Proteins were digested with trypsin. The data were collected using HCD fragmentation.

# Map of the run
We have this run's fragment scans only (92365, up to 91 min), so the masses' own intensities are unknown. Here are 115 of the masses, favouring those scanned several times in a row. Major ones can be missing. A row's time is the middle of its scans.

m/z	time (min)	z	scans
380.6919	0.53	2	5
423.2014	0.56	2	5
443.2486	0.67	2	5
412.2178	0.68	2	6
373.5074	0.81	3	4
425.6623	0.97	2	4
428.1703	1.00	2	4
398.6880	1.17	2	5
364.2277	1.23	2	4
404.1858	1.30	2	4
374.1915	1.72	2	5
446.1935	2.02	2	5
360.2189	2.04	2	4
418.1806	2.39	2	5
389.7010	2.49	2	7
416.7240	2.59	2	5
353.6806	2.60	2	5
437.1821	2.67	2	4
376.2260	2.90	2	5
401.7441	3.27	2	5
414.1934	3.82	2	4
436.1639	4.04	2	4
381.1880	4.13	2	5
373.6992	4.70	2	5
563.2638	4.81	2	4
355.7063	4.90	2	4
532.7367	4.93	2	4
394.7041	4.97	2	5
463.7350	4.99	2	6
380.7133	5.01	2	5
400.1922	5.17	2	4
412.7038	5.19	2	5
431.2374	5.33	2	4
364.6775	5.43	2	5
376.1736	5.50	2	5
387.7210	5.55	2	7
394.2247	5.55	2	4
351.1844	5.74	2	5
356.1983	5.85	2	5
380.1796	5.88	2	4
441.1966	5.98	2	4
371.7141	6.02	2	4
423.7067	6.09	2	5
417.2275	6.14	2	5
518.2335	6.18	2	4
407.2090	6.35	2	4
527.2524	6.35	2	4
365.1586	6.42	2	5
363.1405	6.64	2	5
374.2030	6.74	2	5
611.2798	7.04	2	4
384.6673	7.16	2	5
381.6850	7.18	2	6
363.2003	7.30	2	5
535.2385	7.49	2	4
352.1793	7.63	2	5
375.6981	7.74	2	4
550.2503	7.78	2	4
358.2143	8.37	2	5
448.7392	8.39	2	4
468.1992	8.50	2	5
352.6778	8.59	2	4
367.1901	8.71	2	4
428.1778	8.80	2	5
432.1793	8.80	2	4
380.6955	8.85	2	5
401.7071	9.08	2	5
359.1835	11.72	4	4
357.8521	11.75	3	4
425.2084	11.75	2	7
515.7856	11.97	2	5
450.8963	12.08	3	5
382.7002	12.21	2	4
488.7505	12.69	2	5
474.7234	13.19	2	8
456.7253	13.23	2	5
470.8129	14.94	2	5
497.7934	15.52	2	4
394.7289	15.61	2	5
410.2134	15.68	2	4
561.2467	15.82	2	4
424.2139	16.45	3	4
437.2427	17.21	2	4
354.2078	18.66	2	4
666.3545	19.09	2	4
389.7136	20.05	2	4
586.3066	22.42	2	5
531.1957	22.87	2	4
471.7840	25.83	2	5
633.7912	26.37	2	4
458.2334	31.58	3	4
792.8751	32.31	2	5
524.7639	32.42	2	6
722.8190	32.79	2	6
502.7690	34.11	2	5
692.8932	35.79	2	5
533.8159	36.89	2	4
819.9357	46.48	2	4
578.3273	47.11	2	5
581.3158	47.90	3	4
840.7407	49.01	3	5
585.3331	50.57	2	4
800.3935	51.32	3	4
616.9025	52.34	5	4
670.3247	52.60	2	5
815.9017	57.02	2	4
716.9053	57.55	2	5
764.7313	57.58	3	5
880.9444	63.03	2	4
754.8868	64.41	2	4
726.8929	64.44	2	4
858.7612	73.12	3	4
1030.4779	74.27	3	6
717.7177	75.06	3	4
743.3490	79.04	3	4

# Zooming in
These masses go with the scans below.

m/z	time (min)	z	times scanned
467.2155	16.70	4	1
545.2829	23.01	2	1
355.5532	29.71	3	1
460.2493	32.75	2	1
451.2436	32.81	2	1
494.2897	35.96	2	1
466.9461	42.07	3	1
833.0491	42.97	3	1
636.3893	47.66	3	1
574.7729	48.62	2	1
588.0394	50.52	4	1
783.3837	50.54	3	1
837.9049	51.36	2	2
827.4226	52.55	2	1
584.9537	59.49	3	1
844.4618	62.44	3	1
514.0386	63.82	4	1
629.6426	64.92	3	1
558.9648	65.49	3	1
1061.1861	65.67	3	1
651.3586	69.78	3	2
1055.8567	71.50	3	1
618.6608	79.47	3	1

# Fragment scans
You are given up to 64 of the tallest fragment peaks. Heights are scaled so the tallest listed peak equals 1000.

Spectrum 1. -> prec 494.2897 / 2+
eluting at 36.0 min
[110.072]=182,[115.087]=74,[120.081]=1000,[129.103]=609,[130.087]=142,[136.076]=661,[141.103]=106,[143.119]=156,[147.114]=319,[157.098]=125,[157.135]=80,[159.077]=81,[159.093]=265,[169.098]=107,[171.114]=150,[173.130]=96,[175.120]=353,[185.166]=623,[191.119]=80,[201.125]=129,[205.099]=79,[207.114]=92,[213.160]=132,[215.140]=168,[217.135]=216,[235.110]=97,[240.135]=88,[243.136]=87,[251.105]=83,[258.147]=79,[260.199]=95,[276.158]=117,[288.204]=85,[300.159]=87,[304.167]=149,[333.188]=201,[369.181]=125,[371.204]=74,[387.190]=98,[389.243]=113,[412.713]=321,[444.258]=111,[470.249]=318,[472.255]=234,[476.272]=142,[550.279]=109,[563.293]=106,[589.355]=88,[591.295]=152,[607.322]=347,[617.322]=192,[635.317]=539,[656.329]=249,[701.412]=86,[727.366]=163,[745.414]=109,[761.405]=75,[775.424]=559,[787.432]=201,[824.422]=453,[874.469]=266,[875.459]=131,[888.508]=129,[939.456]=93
Assignments: y1-H2O 129.103 | y1-NH3 130.087 | y1 147.114 | a2 185.166 | b2 213.160 | y2-H2O 258.147 | y2 276.158 | y3 389.243 | y4 476.272 | y5 589.355 | y7 775.424 | y8 888.508
Candidate sequences:
* VLGEISLEK: 0.99
Likely co-fragmented peptide: VRDTYPFGVDPAWHGTR, 4+, precursor 494.25. Ions: y1 175.120 | y3 333.188 | b3 371.204 | y4 470.249 | b4 472.255 | b5 635.317 | y5 656.329 | y6 727.366 | y7 824.422

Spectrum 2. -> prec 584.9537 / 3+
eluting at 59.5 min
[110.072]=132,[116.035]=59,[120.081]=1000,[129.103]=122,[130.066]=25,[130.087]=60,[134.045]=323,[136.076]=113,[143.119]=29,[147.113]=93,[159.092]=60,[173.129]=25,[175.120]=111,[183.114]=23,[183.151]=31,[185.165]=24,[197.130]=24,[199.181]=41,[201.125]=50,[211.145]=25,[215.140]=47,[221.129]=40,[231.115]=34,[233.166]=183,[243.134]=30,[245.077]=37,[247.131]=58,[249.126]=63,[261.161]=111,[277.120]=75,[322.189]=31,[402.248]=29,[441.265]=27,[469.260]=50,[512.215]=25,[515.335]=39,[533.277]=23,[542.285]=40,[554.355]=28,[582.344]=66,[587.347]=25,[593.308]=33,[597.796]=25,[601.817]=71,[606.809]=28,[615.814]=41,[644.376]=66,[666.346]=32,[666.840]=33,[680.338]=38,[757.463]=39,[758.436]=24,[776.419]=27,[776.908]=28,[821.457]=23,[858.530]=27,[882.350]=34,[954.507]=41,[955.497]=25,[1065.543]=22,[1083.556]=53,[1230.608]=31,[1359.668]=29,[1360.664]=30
Assignments: imm(H) 110.072 | y1-H2O 116.035 | imm(F) 120.081 | y1 134.045 | a2 233.166 | int ED 245.077 | y2 247.131 | int EF-CO 249.126 | b2 261.161 | int EF 277.120 | int LAH 322.189 | a4 441.265 | b4 469.260 | b9-H2O++ 533.277 | b9++ 542.285 | b5 582.344 | b10-H2O++ 606.809 | b10++ 615.814 | b11++ 680.338 | b8 954.507 | b9-H2O 1065.543 | b9 1083.556 | b11 1359.668 | b11 13C 1360.664
Candidate sequences:
* FLAHLKEDEFEFLD: 0.99

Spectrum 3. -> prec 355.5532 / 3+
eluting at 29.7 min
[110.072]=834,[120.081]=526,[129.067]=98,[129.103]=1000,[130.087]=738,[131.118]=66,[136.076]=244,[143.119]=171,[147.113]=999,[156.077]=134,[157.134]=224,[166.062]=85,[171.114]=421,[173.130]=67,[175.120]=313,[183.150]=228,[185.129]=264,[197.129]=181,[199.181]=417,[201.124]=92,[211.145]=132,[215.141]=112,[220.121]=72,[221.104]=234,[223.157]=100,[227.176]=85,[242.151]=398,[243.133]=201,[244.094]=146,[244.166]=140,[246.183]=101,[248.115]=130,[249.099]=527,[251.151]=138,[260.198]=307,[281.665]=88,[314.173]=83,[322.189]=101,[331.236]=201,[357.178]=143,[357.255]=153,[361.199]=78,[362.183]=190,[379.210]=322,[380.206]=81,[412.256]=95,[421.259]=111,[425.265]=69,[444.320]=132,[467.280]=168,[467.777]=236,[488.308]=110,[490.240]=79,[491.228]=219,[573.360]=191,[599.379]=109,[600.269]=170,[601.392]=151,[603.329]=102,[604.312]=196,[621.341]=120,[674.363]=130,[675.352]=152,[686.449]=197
Assignments: imm(H) 110.072 | y1-H2O 129.103 | y1-NH3 130.087 | y1 147.113 | b2 242.151 | y2 260.198 | int ELA 314.173 | y3 331.236 | b3-H2O 361.199 | b3-NH3 362.183 | b3 379.210 | y7++ 412.256 | y4 444.320 | y8-H2O++ 467.280 | y8-NH3++ 467.777 | y5 573.360 | b5-H2O 603.329 | b5-NH3 604.312 | b5 621.341 | y6 686.449
Candidate sequences:
* LQHIELALK: 0.99

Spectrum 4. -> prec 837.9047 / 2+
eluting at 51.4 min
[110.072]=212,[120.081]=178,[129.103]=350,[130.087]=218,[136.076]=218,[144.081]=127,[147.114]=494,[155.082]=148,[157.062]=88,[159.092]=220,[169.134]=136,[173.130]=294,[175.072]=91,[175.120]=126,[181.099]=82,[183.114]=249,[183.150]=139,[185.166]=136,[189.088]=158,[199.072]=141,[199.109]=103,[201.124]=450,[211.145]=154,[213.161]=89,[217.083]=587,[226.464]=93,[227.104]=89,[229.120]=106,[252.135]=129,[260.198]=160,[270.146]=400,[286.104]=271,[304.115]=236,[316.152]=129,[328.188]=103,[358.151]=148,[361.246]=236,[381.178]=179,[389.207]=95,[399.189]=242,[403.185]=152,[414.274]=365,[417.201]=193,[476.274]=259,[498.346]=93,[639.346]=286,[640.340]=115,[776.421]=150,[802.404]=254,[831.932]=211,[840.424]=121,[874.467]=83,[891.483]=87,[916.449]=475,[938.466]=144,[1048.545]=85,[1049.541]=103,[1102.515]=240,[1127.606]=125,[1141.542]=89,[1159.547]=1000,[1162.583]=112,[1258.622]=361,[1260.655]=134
Assignments: y1-H2O 129.103 | y1-NH3 130.087 | imm(Y) 136.076 | y1 147.114 | int SS-H2O 157.062 | imm(W) 159.092 | a2 173.130 | int SS 175.072 | b2-H2O 183.114 | int SE-CO 189.088 | int SE-H2O 199.072 | b2 201.124 | int SE 217.083 | int EV 229.120 | y2 260.198 | b3-H2O 270.146 | int SSE-H2O 286.104 | int SSE 304.115 | int SEV 316.152 | int GWN 358.151 | y3 361.246 | a4 389.207 | b4-H2O 399.189 | int SSEV 403.185 | b4 417.201 | y4 476.274 | y5 639.346 | y6 802.404 | y7 916.449 | y8 1102.515 | y9-H2O 1141.542 | y9 1159.547 | y10 1258.622
Candidate sequences:
* LSSEVGWNYYDTIK: 0.99

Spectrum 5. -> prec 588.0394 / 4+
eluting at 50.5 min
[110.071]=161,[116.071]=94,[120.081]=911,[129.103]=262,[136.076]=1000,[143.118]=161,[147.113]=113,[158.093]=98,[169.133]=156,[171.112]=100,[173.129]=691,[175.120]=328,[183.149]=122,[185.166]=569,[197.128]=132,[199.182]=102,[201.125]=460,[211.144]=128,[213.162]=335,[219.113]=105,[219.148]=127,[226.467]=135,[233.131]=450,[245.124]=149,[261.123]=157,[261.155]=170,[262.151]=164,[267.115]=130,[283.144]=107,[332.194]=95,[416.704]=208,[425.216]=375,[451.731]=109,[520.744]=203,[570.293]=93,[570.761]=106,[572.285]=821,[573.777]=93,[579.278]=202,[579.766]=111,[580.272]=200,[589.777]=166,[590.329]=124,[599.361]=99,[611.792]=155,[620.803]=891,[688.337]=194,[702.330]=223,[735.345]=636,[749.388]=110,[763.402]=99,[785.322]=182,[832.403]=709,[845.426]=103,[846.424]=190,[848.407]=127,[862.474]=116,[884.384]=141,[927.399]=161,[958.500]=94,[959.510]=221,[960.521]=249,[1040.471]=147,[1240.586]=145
Assignments: imm(H) 110.071 | imm(F) 120.081 | imm(Y) 136.076 | y1-NH3 158.093 | a2 173.129 | y1 175.120 | int LP-CO 183.149 | b2 201.125 | int LP 211.144 | int PY-CO 233.131 | y2-NH3 245.124 | int PY 261.123 | y2 262.151 | y6++ 416.704 | y3 425.216 | y4 572.285 | b11-H2O++ 611.792 | b11++ 620.803 | b12++ 702.330 | y5 735.345 | y6 832.403
Candidate sequences:
* SLLTAHTHTYDYLPYFYSR via the M+1 peak: 0.99

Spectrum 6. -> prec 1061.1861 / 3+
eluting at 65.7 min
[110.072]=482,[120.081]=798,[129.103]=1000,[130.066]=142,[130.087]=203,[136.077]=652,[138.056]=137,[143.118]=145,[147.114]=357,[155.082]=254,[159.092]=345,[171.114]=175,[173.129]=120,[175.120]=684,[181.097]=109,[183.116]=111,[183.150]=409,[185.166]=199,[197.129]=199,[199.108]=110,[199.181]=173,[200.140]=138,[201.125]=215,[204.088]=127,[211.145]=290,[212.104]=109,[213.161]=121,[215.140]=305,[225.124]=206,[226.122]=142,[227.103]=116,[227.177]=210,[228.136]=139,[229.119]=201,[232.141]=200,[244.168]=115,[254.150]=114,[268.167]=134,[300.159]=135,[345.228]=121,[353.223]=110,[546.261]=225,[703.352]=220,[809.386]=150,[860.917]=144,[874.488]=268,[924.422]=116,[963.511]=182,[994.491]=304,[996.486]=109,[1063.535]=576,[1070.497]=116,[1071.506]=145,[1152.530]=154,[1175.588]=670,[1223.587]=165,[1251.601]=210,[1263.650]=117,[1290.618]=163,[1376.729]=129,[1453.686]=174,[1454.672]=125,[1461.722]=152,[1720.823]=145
Assignments: imm(F) 120.081 | imm(Y) 136.077 | y1 175.120 | b2-NH3 225.124 | int LPG 268.167 | int PGIYD 546.261 | y7 703.352 | y16++ 860.917 | y9 963.511 | b9 1152.530 | y11 1175.588 | b10 1251.601 | y12 1290.618 | y13 1453.686 | b12 1461.722 | y16 1720.823
Candidate sequences:
* QLRPYMESM[Oxidation]VPLPGIYDPDFIAANQGSR: 0.50
* QLRPYM[Oxidation]ESMVPLPGIYDPDFIAANQGSR: 0.40
Same sequence; the site is what is uncertain.

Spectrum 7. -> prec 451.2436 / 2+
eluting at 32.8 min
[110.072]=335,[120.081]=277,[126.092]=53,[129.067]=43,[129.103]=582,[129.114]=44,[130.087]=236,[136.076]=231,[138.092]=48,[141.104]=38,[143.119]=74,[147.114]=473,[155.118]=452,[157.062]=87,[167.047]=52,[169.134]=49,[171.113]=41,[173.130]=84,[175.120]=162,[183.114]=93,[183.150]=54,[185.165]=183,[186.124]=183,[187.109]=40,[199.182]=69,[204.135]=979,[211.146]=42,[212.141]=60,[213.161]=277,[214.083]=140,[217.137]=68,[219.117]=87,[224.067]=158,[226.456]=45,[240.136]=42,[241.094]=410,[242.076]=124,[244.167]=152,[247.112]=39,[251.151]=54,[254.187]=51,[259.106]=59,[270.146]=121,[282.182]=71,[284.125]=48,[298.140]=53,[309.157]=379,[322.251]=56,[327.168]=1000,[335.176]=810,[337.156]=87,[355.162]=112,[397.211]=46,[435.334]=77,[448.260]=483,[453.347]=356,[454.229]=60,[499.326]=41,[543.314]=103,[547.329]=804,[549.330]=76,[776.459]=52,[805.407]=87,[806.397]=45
Assignments: y1-H2O 129.103 | y1-NH3 130.087 | y1 147.114 | y2-H2O 186.124 | y2-NH3 187.109 | y2 204.135 | a3 214.083 | b3-H2O 224.067 | b3 242.076 | int S[Dehydrated]IV 282.182 | int DS[Dehydrated]I 298.140 | a4 327.168 | y3 335.176 | b4 355.162 | int DS[Dehydrated]IV 397.211 | y4 448.260 | b5 454.229 | y5 547.329
Candidate sequences:
* GDS[Dehydrated]IVLMGK: 0.45
* GD[Dehydrated]SIVLMGK: 0.45
Same sequence; the site is what is uncertain.

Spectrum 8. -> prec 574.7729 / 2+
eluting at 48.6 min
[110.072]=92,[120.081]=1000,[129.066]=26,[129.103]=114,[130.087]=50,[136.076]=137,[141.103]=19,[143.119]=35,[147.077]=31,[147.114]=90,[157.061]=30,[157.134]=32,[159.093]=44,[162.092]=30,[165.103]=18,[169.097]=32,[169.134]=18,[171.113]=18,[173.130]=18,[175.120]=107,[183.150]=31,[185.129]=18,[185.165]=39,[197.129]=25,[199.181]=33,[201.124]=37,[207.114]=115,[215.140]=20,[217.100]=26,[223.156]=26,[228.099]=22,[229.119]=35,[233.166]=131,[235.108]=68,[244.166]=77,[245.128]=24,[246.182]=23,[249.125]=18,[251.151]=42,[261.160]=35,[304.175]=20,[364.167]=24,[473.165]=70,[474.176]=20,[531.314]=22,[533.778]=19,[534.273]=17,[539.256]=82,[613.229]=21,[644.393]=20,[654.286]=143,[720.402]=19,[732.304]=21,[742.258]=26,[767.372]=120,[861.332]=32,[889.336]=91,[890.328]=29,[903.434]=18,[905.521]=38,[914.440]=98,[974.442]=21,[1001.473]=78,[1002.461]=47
Assignments: imm(F) 120.081 | imm(Y) 136.076 | y1 175.120 | int LD-CO 201.124 | a2 207.114 | b2-H2O 217.100 | int LD 229.119 | int FL-CO 233.166 | b2 235.108 | y2-NH3 245.128 | int FL 261.160 | b3-H2O 364.167 | y4 539.256 | y5 654.286 | y6 767.372 | y7 914.440 | y8 1001.473
Candidate sequences:
* FSFLDNYSR: 0.99

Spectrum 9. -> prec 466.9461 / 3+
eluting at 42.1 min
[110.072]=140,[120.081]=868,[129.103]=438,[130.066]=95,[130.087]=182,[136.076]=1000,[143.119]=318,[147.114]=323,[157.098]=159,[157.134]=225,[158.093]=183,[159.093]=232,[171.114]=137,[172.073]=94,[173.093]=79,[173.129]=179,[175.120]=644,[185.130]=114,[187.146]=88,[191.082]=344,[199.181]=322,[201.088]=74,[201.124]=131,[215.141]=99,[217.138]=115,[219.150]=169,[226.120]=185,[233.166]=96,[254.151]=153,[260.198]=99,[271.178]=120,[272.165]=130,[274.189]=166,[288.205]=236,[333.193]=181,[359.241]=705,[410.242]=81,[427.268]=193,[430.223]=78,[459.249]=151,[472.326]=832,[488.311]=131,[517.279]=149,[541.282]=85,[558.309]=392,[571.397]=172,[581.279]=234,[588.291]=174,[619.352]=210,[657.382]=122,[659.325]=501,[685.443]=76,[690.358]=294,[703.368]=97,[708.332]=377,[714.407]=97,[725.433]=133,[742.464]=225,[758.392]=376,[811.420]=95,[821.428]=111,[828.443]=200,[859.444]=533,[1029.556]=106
Assignments: y1-NH3 158.093 | y1 175.120 | y2-NH3 271.178 | y2 288.205 | y3 359.241 | b4-NH3 410.242 | b4 427.268 | y4 472.326 | b5-NH3 541.282 | b5 558.309 | y5 571.397 | b6 657.382 | y6 685.443 | b7 714.407 | y7-NH3 725.433 | y7 742.464 | b8-NH3 811.420 | b8 828.443
Candidate sequences:
* KANLMVGNVLALR: 0.99

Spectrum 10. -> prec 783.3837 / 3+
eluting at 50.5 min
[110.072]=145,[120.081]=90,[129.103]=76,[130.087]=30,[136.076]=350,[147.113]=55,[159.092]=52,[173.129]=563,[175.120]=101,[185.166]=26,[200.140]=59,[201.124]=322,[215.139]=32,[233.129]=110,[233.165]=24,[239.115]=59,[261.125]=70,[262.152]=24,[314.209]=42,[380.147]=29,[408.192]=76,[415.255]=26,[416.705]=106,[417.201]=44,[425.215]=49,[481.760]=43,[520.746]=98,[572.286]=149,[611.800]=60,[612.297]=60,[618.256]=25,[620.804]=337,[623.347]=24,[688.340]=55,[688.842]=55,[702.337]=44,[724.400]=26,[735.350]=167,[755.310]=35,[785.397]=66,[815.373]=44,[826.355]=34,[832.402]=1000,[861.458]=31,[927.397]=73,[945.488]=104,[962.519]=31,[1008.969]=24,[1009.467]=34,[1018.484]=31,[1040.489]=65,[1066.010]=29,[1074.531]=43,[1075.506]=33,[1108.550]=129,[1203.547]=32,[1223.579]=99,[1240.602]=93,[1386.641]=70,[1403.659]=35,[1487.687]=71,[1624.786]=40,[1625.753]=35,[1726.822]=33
Assignments: imm(H) 110.072 | imm(F) 120.081 | imm(Y) 136.076 | a2 173.129 | y1 175.120 | b2 201.124 | int LT 215.139 | int PY-CO 233.129 | int HT 239.115 | int PY 261.125 | y2 262.152 | b3 314.209 | int TYD 380.147 | y3-NH3 408.192 | b4 415.255 | y6++ 416.705 | y3 425.215 | b9++ 481.760 | y4 572.286 | b11-H2O++ 611.800 | y9++ 612.297 | b11++ 620.804 | b6 623.347 | b12++ 702.337 | b7 724.400 | y5 735.350 | y6-NH3 815.373 | y6 832.402 | b8 861.458 | y7 945.488 | b9 962.519 | y16-H2O++ 1008.969 | y16-NH3++ 1009.467 | y17-NH3++ 1066.010 | y8 1108.550 | y9 1223.579 | b11 1240.602 | y10 1386.641 | b12 1403.659 | y11 1487.687
Candidate sequences:
* SLLTAHTHTYDYLPYFYSR: 0.99

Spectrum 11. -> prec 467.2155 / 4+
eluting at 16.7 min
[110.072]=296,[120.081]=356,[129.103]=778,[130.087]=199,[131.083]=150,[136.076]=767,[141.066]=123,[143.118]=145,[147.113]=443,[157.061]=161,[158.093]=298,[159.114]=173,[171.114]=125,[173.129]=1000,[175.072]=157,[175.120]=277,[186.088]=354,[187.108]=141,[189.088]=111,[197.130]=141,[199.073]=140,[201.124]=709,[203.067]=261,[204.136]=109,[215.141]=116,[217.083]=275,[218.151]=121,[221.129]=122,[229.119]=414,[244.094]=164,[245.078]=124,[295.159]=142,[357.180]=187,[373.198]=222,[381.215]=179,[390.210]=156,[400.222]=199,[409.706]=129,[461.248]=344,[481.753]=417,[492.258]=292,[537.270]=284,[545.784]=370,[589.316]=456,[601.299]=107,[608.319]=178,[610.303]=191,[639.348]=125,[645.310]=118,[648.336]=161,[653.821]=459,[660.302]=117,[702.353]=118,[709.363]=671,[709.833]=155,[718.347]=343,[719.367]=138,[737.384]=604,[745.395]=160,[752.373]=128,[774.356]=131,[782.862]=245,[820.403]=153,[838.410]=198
Assignments: imm(H) 110.072 | imm(F) 120.081 | imm(Y) 136.076 | y1-NH3 158.093 | a2 159.114 | y1 175.120 | b2 187.108 | y6++ 400.222 | y7++ 481.753 | y8-NH3++ 537.270 | y8++ 545.784 | y9-H2O++ 601.299 | y9++ 610.303 | y10-NH3++ 645.310 | y10++ 653.821 | y11-NH3++ 709.833 | y11++ 718.347 | y12-NH3++ 774.356 | y12++ 782.862
Candidate sequences:
* VSDEESEQYFHSRPR: 0.99

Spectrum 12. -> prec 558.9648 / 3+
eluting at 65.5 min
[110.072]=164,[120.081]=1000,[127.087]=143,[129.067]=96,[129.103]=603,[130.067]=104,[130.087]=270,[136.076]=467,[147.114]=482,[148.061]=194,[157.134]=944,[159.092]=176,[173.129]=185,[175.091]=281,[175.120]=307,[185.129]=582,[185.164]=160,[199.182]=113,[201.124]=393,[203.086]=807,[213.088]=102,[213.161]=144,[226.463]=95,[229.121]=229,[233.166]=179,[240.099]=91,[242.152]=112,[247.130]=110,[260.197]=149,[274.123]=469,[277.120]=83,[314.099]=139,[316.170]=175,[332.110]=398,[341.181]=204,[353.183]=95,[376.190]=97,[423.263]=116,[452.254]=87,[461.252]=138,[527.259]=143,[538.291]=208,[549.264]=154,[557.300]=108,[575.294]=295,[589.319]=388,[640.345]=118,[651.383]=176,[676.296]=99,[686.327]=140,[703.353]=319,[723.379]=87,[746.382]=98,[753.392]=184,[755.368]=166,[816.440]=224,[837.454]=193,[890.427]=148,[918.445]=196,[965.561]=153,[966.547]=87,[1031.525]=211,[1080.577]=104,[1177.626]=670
Assignments: imm(F) 120.081 | y1 175.120 | b2-H2O 240.099 | b3-H2O 353.183 | b4-H2O 452.254 | y4 461.252 | y5 575.294 | y6-NH3 686.327 | y6 703.353 | b6 746.382 | y7 816.440
Candidate sequences:
* EQIVEFILQNTGQR: 0.90
Likely co-fragmented peptide: LAMAIPDKWIDYLK, 3+, precursor 559.64. Ions: y1 147.114 | b2 185.129 | y2 260.197 | b3 316.170 | y3 423.263 | y4 538.291 | y6 837.454 | y7 965.561 | y8 1080.577

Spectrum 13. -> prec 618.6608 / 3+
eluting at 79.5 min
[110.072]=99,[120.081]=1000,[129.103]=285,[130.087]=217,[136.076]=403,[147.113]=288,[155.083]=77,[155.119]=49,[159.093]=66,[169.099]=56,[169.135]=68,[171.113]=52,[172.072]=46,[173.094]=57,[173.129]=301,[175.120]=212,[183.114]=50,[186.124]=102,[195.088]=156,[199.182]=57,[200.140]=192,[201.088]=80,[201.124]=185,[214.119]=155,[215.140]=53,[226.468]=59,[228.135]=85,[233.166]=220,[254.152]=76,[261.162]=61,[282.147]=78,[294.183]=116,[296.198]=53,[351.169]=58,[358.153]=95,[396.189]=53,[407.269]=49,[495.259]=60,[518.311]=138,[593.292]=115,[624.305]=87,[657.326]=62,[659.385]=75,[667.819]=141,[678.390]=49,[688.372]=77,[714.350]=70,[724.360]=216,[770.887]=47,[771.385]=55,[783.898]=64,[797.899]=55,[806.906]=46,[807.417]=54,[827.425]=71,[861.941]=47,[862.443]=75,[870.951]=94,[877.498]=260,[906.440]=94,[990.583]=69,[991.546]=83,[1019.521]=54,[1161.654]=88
Assignments: imm(F) 120.081 | y1-H2O 129.103 | y1-NH3 130.087 | y1 147.113 | a2 173.129 | b2-H2O 183.114 | b2 201.124 | b3-H2O 296.198 | y3 407.269 | y11++ 657.326 | y12++ 714.350 | y13++ 770.887 | y13++ 13C 771.385 | y14++ 827.425 | y15-H2O++ 861.941 | y15-NH3++ 862.443 | y15++ 870.951
Candidate sequences:
* LSLINPSLSQLQDFLK with a calcium ion in place of two protons (+37.947 Da); the site is not settled: 0.40
* something unlisted: 0.60

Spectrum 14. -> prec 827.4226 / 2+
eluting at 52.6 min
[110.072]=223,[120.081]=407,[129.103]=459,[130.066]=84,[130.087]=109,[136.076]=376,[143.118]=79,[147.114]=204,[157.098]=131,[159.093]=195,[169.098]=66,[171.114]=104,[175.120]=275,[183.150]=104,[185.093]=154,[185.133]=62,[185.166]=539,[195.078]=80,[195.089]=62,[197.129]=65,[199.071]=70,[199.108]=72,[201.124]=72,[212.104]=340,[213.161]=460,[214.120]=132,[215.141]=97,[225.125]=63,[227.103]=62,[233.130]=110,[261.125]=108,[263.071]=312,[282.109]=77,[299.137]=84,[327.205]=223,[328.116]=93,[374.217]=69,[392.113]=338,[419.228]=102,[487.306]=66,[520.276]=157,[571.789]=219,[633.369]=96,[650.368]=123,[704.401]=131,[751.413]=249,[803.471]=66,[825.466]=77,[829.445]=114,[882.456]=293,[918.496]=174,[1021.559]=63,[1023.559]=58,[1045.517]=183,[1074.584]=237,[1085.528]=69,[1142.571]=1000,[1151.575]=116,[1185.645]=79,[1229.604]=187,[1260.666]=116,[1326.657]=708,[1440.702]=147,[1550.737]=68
Assignments: imm(Y) 136.076 | int PS-CO 157.098 | y1 175.120 | int PS 185.093 | a2 185.166 | int NP 212.104 | b2 213.161 | int VN 214.120 | int PY-CO 233.130 | int PY 261.125 | int NPS 299.137 | b3 327.205 | y3 374.217 | y4 487.306 | y9++ 571.789 | y5 650.368 | y6 751.413 | y7 882.456 | y8 1045.517 | y9 1142.571 | y10 1229.604 | y11 1326.657 | y12 1440.702
Candidate sequences:
* IVNPSPYMTYLQAR via the M+1 peak: 0.45
* IVNPSPYMTYIQAR via the M+1 peak: 0.45
The I/L forms fit the peaks equally well.

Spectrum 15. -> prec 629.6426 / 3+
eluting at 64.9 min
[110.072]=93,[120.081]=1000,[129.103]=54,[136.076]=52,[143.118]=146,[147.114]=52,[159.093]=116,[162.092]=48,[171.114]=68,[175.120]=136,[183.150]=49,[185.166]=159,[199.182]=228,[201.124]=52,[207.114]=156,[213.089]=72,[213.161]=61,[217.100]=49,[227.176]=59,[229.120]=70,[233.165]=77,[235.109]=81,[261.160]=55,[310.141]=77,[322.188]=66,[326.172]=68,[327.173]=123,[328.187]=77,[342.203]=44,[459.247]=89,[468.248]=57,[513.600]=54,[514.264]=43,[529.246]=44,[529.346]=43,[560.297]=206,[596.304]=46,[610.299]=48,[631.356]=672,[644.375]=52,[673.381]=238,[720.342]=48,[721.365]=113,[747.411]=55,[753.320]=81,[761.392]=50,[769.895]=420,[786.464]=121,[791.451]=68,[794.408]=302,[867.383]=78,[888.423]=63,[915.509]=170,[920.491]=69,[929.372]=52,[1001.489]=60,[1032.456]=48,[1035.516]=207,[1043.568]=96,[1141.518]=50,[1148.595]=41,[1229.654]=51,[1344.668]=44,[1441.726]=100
Assignments: imm(H) 110.072 | imm(F) 120.081 | imm(W) 159.093 | y1 175.120 | int IL-CO 199.182 | a2 207.114 | int PD 213.089 | b2-H2O 217.100 | int IL 227.176 | b2 235.109 | int PPD 310.141 | y2 322.188 | y5-H2O++ 328.187 | y3 459.247 | y12+++ 513.600 | y4 560.297 | y5 673.381 | y11++ 721.365 | int PPDWQE 753.320 | y12++ 769.895 | y6 786.464 | y7 915.509 | y8 1043.568 | y9 1229.654 | y10 1344.668 | y11 1441.726
Candidate sequences:
* FSNPPDWQEILTHFR: 0.99

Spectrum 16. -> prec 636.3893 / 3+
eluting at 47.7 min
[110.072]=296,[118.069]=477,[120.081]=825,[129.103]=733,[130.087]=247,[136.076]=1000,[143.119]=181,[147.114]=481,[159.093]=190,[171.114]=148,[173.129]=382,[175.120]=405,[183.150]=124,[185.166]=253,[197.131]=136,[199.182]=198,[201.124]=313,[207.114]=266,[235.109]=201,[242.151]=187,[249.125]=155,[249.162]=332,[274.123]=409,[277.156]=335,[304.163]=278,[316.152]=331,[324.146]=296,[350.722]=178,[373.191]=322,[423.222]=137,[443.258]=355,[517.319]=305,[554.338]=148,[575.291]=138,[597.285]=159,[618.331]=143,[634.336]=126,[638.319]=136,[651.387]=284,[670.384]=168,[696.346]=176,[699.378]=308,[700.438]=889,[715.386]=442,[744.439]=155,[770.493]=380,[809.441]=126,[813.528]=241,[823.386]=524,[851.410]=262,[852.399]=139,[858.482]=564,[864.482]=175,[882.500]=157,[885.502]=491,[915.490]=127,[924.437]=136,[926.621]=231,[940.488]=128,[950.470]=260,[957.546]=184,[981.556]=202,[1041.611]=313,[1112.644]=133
Assignments: y1-H2O 129.103 | y1-NH3 130.087 | y1 147.114 | y6++ 350.722 | y6 700.438 | y7 813.528 | b8-H2O 864.482 | b8 882.500 | y8 926.621 | b9 981.556
Candidate sequences:
* AEKPELLTVILPQSLKK: 0.90

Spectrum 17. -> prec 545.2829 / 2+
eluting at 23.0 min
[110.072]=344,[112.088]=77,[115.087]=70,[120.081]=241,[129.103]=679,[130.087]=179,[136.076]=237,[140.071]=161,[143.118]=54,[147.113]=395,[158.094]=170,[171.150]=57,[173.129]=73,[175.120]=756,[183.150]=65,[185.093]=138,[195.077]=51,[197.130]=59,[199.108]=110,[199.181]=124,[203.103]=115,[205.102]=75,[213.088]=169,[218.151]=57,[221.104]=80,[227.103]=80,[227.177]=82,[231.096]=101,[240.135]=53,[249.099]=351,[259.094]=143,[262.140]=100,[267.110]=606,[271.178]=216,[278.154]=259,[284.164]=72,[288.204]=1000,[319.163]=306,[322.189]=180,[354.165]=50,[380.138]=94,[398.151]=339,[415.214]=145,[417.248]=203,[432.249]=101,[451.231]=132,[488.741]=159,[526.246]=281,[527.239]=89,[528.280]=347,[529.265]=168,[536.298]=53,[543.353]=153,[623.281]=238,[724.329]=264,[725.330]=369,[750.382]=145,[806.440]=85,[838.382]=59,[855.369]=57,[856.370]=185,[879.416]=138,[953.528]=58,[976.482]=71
Assignments: y1-H2O 129.103 | y1-NH3 130.087 | y1 147.113 | a2 183.150 | y2 218.151 | y9++ 488.741 | y7 750.382 | y8 879.416 | y9 976.482
Candidate sequences:
* IPESSATWAK: 0.90

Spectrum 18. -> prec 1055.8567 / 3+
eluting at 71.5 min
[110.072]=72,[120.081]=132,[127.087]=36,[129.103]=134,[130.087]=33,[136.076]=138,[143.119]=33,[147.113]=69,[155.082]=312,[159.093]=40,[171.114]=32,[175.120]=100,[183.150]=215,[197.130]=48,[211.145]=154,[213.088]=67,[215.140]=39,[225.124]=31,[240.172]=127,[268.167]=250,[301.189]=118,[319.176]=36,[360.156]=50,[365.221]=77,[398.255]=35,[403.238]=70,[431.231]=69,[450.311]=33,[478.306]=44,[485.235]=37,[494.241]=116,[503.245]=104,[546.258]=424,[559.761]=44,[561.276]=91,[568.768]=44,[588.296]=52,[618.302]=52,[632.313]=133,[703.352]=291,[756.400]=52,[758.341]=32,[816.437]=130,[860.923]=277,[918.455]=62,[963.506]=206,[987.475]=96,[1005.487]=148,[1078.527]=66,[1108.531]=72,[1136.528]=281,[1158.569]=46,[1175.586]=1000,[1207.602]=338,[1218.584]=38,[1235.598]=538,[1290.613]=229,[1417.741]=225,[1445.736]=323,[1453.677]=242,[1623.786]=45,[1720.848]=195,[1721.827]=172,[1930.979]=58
Assignments: imm(F) 120.081 | int PG-CO 127.087 | imm(Y) 136.076 | int GI-CO 143.119 | int PG 155.082 | int GI 171.114 | y1 175.120 | int PL-CO 183.150 | int VP 197.130 | int PL 211.145 | int DP 213.088 | b2-NH3 225.124 | int LPG 268.167 | y3 319.176 | int PDF 360.156 | int PLPG 365.221 | b3 398.255 | int FIAA 403.238 | int PGIY 431.231 | int PLPGI 478.306 | b8-H2O++ 494.241 | b8++ 503.245 | int PGIYD 546.258 | b9-H2O++ 559.761 | y5 561.276 | b9++ 568.768 | y11++ 588.296 | b10++ 618.302 | y6 632.313 | y7 703.352 | y8 816.437 | y16++ 860.923 | b7 918.455 | y9 963.506 | b8-H2O 987.475 | b8 1005.487 | y10 1078.527 | a9 1108.531 | b9 1136.528 | y11-NH3 1158.569 | y11 1175.586 | a10 1207.602 | b10 1235.598 | y12 1290.613 | a12 1417.741 | b12 1445.736 | y13 1453.677 | y15 1623.786 | y16 1720.848 | y18 1930.979
Candidate sequences:
* QLRPYMESMVPLPGIYDPDFIAANQGSR: 0.99

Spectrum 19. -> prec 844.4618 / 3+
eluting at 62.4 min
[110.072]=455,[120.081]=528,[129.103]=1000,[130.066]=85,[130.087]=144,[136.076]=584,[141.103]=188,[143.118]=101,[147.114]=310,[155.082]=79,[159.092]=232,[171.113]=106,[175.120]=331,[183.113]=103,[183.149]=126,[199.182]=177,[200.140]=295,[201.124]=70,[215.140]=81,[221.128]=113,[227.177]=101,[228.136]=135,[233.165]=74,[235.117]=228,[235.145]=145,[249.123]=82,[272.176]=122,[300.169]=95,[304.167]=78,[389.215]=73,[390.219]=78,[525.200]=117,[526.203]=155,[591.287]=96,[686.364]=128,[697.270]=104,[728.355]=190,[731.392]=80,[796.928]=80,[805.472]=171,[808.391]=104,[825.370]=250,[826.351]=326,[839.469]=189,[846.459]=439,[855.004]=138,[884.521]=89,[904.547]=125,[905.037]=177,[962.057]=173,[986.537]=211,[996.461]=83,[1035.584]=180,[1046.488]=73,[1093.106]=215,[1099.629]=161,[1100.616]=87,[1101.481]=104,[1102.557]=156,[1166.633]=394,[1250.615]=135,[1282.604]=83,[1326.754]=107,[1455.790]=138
Assignments: imm(H) 110.072 | imm(F) 120.081 | imm(Y) 136.076 | y1 175.120 | b2-NH3 183.113 | b2 200.140 | int FDFD 525.200 | b5-H2O 591.287 | y14++ 805.472 | y15++ 855.004 | y16++ 904.547 | y17++ 962.057 | y18++ 1035.584 | y19++ 1093.106 | y20++ 1166.633
Candidate sequences:
* AKFDFDVVGHYARPEVLSLIVR: 0.90

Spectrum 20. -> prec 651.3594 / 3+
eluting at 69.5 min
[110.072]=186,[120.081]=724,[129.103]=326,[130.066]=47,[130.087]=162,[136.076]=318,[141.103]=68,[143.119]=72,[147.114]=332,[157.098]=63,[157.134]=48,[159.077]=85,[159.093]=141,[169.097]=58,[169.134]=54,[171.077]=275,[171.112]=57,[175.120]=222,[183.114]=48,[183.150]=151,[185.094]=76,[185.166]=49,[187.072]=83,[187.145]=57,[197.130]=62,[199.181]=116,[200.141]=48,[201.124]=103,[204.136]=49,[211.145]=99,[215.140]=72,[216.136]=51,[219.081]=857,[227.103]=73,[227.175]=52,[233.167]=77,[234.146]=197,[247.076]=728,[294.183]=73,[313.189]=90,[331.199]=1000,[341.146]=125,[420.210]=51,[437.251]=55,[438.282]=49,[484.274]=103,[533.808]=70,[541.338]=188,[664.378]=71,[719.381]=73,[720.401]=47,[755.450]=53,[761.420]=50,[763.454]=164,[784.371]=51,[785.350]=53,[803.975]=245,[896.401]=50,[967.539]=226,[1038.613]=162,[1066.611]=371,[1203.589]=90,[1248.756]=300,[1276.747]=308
Assignments: imm(F) 120.081 | y1-H2O 129.103 | y1-NH3 130.087 | int PA-CO 141.103 | y1 147.114 | y3-H2O++ 157.098 | int PA 169.097 | int VP-CO 169.134 | int PI-CO 183.150 | int PS 185.094 | int VP 197.130 | int PI 211.145 | y2-H2O 216.136 | a2 219.081 | y2 234.146 | b2 247.076 | y3-H2O 313.189 | y3 331.199 | int PALR 438.282 | y5 541.338 | y14++ 755.450 | y15++ 803.975
Candidate sequences:
* DMVPALRPIDFGVPIPSK: 0.90

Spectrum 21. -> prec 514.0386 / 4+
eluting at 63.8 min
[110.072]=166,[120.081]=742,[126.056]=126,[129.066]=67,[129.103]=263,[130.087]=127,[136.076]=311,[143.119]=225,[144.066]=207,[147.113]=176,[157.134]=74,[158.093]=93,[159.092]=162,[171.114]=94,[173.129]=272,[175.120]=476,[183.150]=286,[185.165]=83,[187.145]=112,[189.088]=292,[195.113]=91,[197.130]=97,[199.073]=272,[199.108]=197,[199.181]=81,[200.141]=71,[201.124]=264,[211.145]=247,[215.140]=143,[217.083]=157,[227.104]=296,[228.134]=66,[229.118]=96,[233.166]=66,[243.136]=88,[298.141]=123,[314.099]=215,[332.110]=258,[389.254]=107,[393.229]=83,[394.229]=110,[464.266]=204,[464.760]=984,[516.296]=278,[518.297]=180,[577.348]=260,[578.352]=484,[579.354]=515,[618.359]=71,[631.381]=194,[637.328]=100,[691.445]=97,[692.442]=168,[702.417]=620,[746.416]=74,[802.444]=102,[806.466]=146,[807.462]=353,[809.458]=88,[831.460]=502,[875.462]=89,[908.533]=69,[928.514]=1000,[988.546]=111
Assignments: no assignments
Candidate sequences: unassigned

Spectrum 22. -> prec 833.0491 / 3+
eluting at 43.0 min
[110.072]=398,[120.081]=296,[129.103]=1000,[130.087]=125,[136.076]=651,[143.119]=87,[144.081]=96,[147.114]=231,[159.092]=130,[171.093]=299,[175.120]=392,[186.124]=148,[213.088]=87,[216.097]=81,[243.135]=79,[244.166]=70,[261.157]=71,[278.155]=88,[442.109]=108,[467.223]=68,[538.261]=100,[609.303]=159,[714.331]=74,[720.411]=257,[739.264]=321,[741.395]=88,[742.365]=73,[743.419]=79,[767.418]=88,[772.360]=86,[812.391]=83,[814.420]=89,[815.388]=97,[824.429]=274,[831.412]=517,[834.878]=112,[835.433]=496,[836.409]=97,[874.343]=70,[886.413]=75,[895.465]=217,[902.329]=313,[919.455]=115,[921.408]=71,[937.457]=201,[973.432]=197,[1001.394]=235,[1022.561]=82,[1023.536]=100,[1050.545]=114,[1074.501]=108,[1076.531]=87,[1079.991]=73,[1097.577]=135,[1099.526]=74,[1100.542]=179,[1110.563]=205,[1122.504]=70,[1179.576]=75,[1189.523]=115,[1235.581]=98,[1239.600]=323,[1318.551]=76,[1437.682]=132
Assignments: imm(F) 120.081 | imm(Y) 136.076 | y1 175.120 | y3 467.223 | y4 538.261 | y5 609.303 | y6 772.360 | b7 836.409 | y7 886.413 | b8-H2O 919.455 | b8 937.457 | y8 973.432 | b9 1050.545 | y9 1074.501 | b10 1179.576 | y10 1189.523 | y11 1318.551
Candidate sequences:
* NARPYSFTIEEDTSNYAAYER: 0.99

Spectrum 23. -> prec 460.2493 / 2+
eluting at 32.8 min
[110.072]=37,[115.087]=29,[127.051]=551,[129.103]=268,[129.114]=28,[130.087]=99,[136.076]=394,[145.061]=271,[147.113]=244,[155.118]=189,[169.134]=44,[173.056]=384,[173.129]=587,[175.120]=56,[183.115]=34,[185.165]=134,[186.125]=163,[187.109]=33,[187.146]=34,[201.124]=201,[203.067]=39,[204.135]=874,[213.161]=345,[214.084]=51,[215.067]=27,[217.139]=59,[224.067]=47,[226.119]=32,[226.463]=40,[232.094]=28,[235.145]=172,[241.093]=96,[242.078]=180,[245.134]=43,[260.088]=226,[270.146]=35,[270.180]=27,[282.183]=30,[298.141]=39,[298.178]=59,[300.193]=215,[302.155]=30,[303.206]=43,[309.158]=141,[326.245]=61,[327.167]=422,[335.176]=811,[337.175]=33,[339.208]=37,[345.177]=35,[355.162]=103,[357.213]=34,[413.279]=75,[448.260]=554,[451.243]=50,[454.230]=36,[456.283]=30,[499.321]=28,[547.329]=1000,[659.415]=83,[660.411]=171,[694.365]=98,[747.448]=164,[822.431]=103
Assignments: y1-H2O 129.103 | y1-NH3 130.087 | a2 145.061 | y1 147.113 | b2 173.056 | int SI-CO 173.129 | int SI-H2O 183.115 | int IV-CO 185.165 | y2-H2O 186.125 | y2-NH3 187.109 | int SI 201.124 | int DS 203.067 | y2 204.135 | int IV 213.161 | int LM-CO 217.139 | a3 232.094 | b3-H2O 242.078 | int LM 245.134 | b3 260.088 | int SIV-H2O 282.183 | int SIV 300.193 | int LMG 302.155 | int IVL 326.245 | y3 335.176 | b4-H2O 355.162 | int SIVL 413.279 | y4 448.260 | parent-H2O++ 451.243 | b5-H2O 454.230 | y5 547.329 | y6 660.411 | y7 747.448
Candidate sequences:
* GDSIVLMGK: 0.99

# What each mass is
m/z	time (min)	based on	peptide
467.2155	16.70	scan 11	VSDEESEQYFHSRPR
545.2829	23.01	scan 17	IPESSATWAK
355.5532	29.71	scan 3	LQHIELALK
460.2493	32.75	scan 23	GDSIVLMGK
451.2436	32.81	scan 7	GDS[Dehydrated]IVLMGK (site uncertain)
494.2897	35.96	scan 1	VLGEISLEK
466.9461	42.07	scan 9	KANLMVGNVLALR
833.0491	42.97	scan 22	NARPYSFTIEEDTSNYAAYER
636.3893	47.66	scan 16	AEKPELLTVILPQSLKK
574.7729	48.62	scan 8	FSFLDNYSR
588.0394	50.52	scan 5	SLLTAHTHTYDYLPYFYSR via the M+1 peak
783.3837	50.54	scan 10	SLLTAHTHTYDYLPYFYSR
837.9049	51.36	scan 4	LSSEVGWNYYDTIK
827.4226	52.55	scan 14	IVNPSPYMTYLQAR via the M+1 peak (I or L uncertain)
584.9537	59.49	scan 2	FLAHLKEDEFEFLD
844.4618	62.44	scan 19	AKFDFDVVGHYARPEVLSLIVR
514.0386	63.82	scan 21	unknown
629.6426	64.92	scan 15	FSNPPDWQEILTHFR
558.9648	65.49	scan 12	EQIVEFILQNTGQR
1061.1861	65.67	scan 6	QLRPYMESM[Oxidation]VPLPGIYDPDFIAANQGSR (site uncertain)
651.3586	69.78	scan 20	DMVPALRPIDFGVPIPSK
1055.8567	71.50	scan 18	QLRPYMESMVPLPGIYDPDFIAANQGSR
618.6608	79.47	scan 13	LSLINPSLSQLQDFLK with a calcium ion in place of two protons (+37.947 Da); the site is not settled (only a guess)